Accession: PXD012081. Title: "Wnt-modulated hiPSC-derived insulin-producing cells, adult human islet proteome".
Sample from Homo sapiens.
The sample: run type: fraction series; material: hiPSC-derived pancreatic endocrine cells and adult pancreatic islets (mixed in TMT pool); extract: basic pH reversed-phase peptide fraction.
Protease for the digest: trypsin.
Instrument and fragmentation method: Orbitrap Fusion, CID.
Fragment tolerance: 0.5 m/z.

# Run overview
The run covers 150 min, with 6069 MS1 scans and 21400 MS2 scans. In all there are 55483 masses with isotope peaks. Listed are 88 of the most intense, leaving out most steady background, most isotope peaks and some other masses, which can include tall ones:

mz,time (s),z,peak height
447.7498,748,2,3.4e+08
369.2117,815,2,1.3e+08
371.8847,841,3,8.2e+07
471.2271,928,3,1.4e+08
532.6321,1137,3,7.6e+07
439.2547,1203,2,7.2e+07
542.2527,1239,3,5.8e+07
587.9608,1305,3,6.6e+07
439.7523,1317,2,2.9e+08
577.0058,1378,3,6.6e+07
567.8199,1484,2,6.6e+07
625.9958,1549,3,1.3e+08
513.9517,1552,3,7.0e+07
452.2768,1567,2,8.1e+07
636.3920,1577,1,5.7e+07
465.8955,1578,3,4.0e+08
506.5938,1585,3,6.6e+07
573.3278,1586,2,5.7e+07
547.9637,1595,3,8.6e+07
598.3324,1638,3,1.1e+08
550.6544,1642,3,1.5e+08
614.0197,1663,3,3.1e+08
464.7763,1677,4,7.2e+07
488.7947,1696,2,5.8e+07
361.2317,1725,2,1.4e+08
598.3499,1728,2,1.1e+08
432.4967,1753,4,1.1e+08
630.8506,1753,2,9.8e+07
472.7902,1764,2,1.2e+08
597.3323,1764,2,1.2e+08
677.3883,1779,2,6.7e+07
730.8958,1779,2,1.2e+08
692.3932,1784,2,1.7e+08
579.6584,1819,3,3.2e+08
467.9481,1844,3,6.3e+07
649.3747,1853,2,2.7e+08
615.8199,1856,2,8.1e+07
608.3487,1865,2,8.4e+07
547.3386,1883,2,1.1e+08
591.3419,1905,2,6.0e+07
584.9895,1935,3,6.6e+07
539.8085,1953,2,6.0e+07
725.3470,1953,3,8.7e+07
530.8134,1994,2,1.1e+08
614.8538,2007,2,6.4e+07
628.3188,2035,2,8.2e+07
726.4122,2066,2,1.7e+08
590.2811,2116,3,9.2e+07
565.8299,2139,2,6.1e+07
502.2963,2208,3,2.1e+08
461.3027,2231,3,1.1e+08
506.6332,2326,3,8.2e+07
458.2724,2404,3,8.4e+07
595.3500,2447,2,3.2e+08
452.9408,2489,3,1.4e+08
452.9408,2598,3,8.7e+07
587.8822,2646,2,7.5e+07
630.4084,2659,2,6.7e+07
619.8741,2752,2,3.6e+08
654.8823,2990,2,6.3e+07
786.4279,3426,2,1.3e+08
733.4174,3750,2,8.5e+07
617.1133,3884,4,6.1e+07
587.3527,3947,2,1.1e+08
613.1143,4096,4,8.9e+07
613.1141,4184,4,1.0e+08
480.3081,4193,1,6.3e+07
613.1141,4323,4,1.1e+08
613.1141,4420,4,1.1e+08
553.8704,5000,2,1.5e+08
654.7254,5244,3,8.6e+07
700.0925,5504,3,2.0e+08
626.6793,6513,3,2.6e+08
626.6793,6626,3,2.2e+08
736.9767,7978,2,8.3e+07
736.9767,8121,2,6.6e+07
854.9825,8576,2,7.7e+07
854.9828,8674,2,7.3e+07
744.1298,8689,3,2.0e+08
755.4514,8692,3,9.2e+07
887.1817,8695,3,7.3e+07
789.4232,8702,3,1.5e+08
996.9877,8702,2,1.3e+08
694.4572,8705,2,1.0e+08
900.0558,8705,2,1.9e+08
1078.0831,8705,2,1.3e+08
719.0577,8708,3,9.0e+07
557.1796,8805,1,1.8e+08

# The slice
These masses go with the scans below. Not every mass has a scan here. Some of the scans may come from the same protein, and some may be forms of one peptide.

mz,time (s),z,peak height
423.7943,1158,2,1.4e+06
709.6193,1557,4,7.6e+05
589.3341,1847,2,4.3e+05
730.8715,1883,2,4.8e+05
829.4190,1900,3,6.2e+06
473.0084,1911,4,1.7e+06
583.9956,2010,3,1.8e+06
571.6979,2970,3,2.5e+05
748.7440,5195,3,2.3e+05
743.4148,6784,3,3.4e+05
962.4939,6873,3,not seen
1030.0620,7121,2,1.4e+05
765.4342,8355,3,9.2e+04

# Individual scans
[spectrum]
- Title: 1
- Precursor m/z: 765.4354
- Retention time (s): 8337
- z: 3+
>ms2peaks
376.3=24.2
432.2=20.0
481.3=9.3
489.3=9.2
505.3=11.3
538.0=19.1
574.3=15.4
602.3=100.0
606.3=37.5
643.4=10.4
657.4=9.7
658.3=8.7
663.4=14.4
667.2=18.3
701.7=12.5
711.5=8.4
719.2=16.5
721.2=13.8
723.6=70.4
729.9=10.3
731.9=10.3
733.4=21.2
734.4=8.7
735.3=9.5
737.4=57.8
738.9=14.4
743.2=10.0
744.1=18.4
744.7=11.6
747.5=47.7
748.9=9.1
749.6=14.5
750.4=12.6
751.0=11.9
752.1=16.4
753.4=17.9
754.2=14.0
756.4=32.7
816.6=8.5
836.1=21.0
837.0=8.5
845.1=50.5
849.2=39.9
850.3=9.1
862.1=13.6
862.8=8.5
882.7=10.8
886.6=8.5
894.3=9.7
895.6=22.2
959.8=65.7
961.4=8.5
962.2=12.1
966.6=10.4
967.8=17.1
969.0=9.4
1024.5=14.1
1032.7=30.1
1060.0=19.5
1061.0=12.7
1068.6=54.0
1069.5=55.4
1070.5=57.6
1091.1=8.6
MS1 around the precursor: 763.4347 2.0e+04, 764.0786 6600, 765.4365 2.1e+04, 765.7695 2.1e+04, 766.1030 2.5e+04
Putative IDs:
* (tmt)-FNDQDIEEIVK(tmt)EK(tmt) (almost certain, 99%)
Source protein: RNA polymerase-associated protein RTF1 homolog (RTF1, Q92541)
Assigned peaks:
376.3: y1
505.3: y2
862.8: y3
723.6: y8²⁺
845.1: y10²⁺
606.3: b3
849.2: b5
895.6: b11²⁺
602.3: y6²⁺ or y11³⁺
667.2: y7²⁺ or b9²⁺
959.8: y12²⁺ or b12²⁺
850.3: b5 M+1

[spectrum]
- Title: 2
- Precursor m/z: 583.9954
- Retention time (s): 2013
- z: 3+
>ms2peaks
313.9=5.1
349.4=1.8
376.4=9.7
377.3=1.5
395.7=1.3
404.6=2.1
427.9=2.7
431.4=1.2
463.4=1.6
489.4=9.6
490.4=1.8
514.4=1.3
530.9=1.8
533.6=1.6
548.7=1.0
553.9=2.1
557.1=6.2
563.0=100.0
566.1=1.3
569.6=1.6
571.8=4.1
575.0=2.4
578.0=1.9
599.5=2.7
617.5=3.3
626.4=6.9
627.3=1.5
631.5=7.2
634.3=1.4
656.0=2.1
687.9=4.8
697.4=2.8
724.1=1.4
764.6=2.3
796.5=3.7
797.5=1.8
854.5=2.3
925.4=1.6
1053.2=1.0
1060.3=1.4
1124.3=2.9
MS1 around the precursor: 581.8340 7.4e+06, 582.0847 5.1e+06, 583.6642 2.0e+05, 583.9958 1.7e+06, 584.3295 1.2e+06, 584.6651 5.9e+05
Putative IDs:
* (tmt)-M(ox)GVTYGAQAHLK(tmt) (almost certain, 99%)
Source protein: Sarcosine dehydrogenase, mitochondrial (SARDH, Q9UL12)
Assigned peaks:
376.4: y1
489.4: y2
626.4: y3
313.9: y3²⁺
697.4: y4
854.5: b6
427.9: b6²⁺
563.0: b9²⁺
631.5: b10²⁺
553.9: b9-H2O²⁺
490.4: y2 M+1
627.3: y3 M+1

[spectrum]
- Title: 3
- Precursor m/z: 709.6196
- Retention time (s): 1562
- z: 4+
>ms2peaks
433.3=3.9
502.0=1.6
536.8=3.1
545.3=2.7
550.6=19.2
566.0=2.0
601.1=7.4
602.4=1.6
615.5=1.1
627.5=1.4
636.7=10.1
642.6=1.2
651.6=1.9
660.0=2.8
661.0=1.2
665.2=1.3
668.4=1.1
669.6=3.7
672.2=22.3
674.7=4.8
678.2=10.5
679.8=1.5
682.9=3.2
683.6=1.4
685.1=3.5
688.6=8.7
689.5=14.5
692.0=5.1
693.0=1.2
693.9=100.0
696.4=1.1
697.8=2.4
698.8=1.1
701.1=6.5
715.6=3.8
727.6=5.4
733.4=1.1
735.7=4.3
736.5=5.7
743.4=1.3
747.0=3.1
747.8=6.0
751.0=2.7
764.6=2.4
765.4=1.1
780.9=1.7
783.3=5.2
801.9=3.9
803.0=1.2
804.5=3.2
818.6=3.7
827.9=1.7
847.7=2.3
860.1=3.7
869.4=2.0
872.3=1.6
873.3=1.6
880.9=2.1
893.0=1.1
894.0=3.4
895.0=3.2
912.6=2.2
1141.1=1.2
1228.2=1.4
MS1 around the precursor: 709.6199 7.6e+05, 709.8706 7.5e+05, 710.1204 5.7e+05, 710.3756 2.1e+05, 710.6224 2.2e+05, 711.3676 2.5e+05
Putative IDs:
* (tmt)-AEDM(ox)YSAQSHQAATPPK(tmt)DGK(tmt) (almost certain, 99%)
Source protein: G-protein coupled receptor family C group 5 member C (GPRC5C, Q9NQ84)
Assigned peaks:
433.3: y2
550.6: y6²⁺
601.1: y7²⁺
636.7: y8²⁺
672.2: y9²⁺
804.5: y11²⁺
545.3: b3
818.6: b13²⁺

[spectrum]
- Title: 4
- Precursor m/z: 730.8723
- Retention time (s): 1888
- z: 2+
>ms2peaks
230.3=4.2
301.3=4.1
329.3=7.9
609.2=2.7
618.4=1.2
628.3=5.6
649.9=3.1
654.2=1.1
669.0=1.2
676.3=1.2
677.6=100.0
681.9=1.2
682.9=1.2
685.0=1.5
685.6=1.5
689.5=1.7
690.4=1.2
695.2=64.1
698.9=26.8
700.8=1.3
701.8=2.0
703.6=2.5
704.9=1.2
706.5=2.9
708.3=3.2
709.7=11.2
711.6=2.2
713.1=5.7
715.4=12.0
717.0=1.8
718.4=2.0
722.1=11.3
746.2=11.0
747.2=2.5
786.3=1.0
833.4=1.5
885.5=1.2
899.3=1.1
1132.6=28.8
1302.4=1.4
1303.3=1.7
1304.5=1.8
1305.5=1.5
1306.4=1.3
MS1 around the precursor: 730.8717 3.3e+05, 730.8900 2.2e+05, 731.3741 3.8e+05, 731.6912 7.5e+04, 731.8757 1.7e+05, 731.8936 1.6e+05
Putative IDs:
* (tmt)-VPSSDGLSGPC(cam)R (highly likely, 90%)
Source protein: R3H and coiled-coil domain-containing protein 1 (R3HCC1, Q9Y3T6)
Assigned peaks:
746.2: y7
1132.6: y11
329.3: b1
715.4: b5
885.5: b7
301.3: a1
722.1: parent-H2O²⁺
747.2: y7 M+1

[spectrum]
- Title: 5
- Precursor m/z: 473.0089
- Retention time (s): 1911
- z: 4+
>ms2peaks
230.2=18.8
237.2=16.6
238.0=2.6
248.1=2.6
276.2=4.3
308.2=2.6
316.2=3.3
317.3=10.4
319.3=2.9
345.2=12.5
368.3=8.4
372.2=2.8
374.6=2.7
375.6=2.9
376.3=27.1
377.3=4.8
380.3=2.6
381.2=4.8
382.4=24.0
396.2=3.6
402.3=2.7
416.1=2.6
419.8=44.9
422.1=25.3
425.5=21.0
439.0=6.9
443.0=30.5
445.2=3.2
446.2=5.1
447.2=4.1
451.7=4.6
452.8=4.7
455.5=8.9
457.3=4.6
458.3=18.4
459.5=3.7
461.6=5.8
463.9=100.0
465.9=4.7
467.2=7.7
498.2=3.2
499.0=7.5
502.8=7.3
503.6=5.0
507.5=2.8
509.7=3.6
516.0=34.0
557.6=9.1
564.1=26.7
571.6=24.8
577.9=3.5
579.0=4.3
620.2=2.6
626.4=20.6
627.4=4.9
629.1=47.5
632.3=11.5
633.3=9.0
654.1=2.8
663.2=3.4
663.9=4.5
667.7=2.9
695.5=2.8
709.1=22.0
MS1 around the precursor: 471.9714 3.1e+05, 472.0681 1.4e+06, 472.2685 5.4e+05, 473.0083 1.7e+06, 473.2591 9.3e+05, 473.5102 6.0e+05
Putative IDs:
* (tmt)-DLPAHLQHDC(cam)PK(tmt) (almost certain, 99%)
Source protein: TNF receptor-associated factor 4 (TRAF4, Q9BUZ4)
Assigned peaks:
376.3: y1
237.2: y2²⁺
564.1: y7²⁺
632.3: y8²⁺
422.1: y8³⁺
516.0: y11³⁺
345.2: b1
458.3: b2
626.4: b4
382.4: b5²⁺
571.6: b8²⁺
629.1: b9²⁺
419.8: b9³⁺
709.1: b10²⁺
317.3: y3²⁺ or a1
377.3: y1 M+1
627.4: b4 M+1

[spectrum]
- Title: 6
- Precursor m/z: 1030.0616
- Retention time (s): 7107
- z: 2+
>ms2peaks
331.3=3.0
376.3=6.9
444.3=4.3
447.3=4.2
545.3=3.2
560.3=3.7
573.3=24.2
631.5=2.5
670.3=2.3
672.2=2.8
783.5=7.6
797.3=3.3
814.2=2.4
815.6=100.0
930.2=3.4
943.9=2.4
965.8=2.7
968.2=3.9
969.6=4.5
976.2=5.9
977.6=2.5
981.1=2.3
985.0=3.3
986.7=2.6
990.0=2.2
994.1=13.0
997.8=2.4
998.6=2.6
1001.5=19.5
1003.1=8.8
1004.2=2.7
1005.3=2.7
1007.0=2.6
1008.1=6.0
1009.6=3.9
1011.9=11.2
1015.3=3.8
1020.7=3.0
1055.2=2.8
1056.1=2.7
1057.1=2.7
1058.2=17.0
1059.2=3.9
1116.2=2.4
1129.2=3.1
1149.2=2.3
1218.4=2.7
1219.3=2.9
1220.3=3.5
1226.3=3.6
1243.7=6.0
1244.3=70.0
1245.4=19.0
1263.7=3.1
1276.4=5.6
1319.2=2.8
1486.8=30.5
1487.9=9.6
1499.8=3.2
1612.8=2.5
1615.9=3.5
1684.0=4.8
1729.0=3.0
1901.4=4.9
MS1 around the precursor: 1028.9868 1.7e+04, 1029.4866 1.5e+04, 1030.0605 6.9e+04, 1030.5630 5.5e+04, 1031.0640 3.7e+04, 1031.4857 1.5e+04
Putative IDs:
* (tmt)-TLEPIC(cam)DADPSALAK(tmt) (almost certain, 99%)
Source protein: RNA-binding protein 26 (RBM26, Q5T8P6)
Assigned peaks:
376.3: y1
447.3: y2
560.3: y3
631.5: y4
815.6: y6
1001.5: y8
1486.8: y12
1615.9: y13
1729.0: y14
331.3: b1
444.3: b2
573.3: b3
670.3: b4
783.5: b5
1058.2: b7
1244.3: b9
1499.8: b12
1612.8: b13
1684.0: b14
545.3: a3
1059.2: b7 M+1
1245.4: b9 M+1
1487.9: y12 M+1

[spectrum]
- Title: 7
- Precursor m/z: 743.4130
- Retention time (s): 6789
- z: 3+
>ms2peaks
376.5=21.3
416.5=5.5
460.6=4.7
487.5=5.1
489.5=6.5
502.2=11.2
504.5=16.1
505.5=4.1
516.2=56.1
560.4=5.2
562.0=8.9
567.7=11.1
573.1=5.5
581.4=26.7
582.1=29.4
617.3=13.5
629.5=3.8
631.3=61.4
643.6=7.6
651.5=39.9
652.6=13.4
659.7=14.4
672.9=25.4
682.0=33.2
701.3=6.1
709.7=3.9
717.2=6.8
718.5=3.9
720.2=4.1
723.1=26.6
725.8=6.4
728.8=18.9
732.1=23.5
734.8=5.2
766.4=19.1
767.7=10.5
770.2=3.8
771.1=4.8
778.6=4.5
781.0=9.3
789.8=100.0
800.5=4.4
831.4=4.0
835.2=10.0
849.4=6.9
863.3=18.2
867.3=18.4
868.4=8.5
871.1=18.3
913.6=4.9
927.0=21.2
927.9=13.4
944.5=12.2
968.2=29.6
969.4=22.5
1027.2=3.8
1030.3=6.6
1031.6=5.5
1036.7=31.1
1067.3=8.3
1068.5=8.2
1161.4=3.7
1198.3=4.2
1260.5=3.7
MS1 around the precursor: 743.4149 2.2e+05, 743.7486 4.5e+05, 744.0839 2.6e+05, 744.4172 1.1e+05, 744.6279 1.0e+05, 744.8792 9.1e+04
Putative IDs:
* (tmt)-RFGIQAQMVTTDFQK(tmt) (almost certain, 99%)
Source protein: Proteasome subunit beta type-3 (PSMB3, P49720)
Assigned peaks:
376.5: y1
504.5: y2
651.5: y3
766.4: y4
867.3: y5
831.4: b5
416.5: b5²⁺
516.2: b7²⁺
581.4: b8²⁺
631.3: b9²⁺
732.1: b11²⁺
789.8: b12²⁺
863.3: b13²⁺
927.0: b14²⁺
849.4: y5-H2O
723.1: b11-H2O²⁺
505.5: y2 M+1
652.6: y3 M+1
868.4: y5 M+1

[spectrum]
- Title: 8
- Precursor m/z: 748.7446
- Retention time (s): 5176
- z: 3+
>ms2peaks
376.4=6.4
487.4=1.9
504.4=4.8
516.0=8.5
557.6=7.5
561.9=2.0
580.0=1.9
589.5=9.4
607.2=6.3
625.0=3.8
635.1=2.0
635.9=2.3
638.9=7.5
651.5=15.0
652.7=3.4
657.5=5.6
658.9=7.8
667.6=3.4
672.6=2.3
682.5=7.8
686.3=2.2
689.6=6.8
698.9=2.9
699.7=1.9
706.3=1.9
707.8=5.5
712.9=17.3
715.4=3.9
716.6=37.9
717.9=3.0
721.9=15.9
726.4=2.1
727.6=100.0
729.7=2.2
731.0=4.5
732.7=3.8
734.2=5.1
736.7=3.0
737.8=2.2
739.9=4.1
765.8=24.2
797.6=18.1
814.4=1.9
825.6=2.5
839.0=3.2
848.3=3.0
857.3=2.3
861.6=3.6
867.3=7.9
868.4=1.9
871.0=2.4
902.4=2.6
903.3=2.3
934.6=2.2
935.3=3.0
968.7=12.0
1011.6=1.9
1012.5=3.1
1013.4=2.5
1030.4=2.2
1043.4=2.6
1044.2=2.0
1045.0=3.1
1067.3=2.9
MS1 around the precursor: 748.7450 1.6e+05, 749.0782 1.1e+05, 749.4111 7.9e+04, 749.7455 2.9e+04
Against scan 7, this peptide measures about 15.99 Da heavier. Shared peaks include scan 7's b7²⁺, y1, y2 and y3. Shifted by that mass, divided by the ion's charge: scan 7's b8²⁺ to 589.5, b9²⁺ to 638.9, b12²⁺ to 797.6, b13²⁺ to 871.0.
Putative IDs:
* (tmt)-RFGIQAQM(ox)VTTDFQK(tmt) (almost certain, 99%)
Source protein: Proteasome subunit beta type-3 (PSMB3, P49720)
Assigned peaks:
376.4: y1
504.4: y2
651.5: y3
968.7: y6
516.0: b7²⁺
589.5: b8²⁺
638.9: b9²⁺
797.6: b12²⁺
871.0: b13²⁺

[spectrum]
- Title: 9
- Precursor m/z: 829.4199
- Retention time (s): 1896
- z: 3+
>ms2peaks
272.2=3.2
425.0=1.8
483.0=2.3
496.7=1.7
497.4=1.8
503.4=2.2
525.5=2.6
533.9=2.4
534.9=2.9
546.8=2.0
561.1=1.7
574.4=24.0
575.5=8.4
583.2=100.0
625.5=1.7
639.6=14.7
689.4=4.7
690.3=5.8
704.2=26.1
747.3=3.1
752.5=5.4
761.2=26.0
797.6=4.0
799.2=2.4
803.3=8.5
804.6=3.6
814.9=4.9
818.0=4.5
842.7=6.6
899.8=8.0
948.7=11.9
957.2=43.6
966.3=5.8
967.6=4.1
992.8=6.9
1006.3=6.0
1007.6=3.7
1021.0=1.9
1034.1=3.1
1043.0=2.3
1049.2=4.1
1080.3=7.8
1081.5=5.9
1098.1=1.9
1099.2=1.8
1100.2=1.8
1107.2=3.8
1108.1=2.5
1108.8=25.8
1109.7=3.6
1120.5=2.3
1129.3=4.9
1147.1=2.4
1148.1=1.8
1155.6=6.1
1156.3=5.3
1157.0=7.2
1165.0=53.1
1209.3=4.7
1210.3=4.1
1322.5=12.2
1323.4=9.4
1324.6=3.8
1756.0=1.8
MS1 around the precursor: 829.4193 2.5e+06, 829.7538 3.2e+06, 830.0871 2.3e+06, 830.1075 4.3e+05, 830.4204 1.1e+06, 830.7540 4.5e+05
Putative IDs:
* (tmt)-C(cam)K(tmt)TGSGDIENYNDATQVR (almost certain, 99%)
Source protein: Pancreatic alpha-amylase (AMY2A, P04746) (or a close relative)
Assigned peaks:
503.4: y4
574.4: y5
689.4: y6
803.3: y7
966.3: y8
1080.3: y9
1322.5: y11
1049.2: y17²⁺
747.3: b2
525.5: b6²⁺
583.2: b7²⁺
639.6: b8²⁺
704.2: b9²⁺
761.2: b10²⁺
899.8: b12²⁺
957.2: b13²⁺
1043.0: b15²⁺
1107.2: b16²⁺
1034.1: b15-H2O²⁺
575.5: y5 M+1
1081.5: y9 M+1
1323.4: y11 M+1

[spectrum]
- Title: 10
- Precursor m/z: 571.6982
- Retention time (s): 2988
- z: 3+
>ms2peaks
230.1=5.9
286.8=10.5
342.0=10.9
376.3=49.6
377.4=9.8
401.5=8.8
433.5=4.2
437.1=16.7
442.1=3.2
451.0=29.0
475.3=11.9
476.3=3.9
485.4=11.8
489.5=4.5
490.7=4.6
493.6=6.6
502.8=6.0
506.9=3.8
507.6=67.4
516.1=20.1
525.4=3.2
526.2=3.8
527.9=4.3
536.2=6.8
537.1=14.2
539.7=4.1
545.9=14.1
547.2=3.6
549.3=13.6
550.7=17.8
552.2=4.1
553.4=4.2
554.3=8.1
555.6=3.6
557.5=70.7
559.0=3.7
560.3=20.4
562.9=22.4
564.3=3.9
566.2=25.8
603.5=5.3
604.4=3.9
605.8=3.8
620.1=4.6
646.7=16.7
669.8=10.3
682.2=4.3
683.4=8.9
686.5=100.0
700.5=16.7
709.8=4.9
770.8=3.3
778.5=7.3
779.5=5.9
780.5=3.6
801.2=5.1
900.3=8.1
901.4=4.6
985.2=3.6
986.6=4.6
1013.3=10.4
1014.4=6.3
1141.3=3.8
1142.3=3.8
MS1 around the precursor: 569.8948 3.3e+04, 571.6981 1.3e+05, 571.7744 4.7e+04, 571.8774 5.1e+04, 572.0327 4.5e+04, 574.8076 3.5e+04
Putative IDs:
* (tmt)-RVGTASVLQPVK(tmt) (almost certain, 99%)
Source protein: Transcriptional regulator QRICH1 (QRICH1, Q2TAL8)
Assigned peaks:
376.3: y1
475.3: y2
286.8: y3²⁺
700.5: y4
485.4: b2
401.5: b6²⁺
451.0: b7²⁺
507.6: b8²⁺
620.1: b10²⁺
669.8: b11²⁺
683.4: y4-NH3
525.4: b3-NH3
686.5: a5
377.4: y1 M+1
476.3: y2 M+1

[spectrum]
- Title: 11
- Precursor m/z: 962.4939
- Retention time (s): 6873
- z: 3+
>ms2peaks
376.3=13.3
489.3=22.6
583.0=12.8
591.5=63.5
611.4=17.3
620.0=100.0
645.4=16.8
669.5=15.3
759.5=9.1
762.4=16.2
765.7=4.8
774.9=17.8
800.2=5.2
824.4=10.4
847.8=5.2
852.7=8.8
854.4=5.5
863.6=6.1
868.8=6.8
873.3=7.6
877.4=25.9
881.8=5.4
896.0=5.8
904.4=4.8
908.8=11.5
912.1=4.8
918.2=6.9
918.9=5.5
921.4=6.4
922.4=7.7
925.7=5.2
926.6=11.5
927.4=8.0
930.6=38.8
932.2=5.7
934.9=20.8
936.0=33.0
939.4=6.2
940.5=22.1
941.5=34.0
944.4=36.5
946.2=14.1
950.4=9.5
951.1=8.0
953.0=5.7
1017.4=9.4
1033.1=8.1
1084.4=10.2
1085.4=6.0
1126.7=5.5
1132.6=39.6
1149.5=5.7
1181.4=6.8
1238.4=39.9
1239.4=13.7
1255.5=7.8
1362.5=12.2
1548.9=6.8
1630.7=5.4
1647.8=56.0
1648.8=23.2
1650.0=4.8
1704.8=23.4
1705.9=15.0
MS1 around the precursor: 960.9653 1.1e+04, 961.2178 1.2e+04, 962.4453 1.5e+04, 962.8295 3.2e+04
Putative IDs:
* (tmt)-QFQNGNDVN(deam)DWVGPPNNNGVIK(tmt) (about even, 55%)
* (tmt)-QFQN(deam)GNDVNDWVGPPNNNGVIK(tmt) (less likely, 30%)
* something unlisted (less likely, 15%)
Same sequence; the site is what is uncertain.
Source protein: Pancreatic alpha-amylase (AMY2A, P04746) (or a close relative)
Assigned peaks for the leading candidate:
376.3: y1
489.3: y2
645.4: y4
759.5: y5
873.3: y6
1084.4: y8
591.5: y9²⁺
1238.4: y10
620.0: y10²⁺
669.5: y11²⁺
762.4: y12²⁺
877.4: y14²⁺
1132.6: b8
1362.5: b10
1548.9: b11
774.9: b11²⁺
1647.8: b12
824.4: b12²⁺
1704.8: b13
852.7: b13²⁺
950.4: b15²⁺
1149.5: b19²⁺
1630.7: b12-NH3
1085.4: y8 M+1
1239.4: y10 M+1
1648.8: b12 M+1
1705.9: b13 M+1

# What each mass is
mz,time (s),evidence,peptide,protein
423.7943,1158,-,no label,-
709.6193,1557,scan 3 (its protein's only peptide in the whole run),(tmt)-AEDM(ox)YSAQSHQAATPPK(tmt)DGK(tmt),GPRC5C (rests on one peptide)
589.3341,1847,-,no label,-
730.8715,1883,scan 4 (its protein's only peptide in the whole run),(tmt)-VPSSDGLSGPC(cam)R,R3HCC1 (rests on one peptide)
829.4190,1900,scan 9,(tmt)-C(cam)K(tmt)TGSGDIENYNDATQVR,AMY2A (or a close relative)
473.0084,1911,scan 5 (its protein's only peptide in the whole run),(tmt)-DLPAHLQHDC(cam)PK(tmt),TRAF4 (rests on one peptide)
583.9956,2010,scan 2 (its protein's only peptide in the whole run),(tmt)-M(ox)GVTYGAQAHLK(tmt),SARDH (rests on one peptide)
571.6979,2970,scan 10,(tmt)-RVGTASVLQPVK(tmt),QRICH1
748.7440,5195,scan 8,(tmt)-RFGIQAQM(ox)VTTDFQK(tmt),PSMB3
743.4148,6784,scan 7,(tmt)-RFGIQAQMVTTDFQK(tmt),PSMB3
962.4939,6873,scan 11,(tmt)-QFQNGNDVN(deam)DWVGPPNNNGVIK(tmt) (site uncertain),AMY2A (or a close relative)
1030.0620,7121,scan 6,(tmt)-TLEPIC(cam)DADPSALAK(tmt),RBM26
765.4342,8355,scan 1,(tmt)-FNDQDIEEIVK(tmt)EK(tmt),RTF1

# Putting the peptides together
- Scans 9 and 11: 2 peptides of Pancreatic alpha-amylase (AMY2A, P04746). These scans cover residues 156-173 and 362-383 of its 511 residues. Each could also come from a close relative.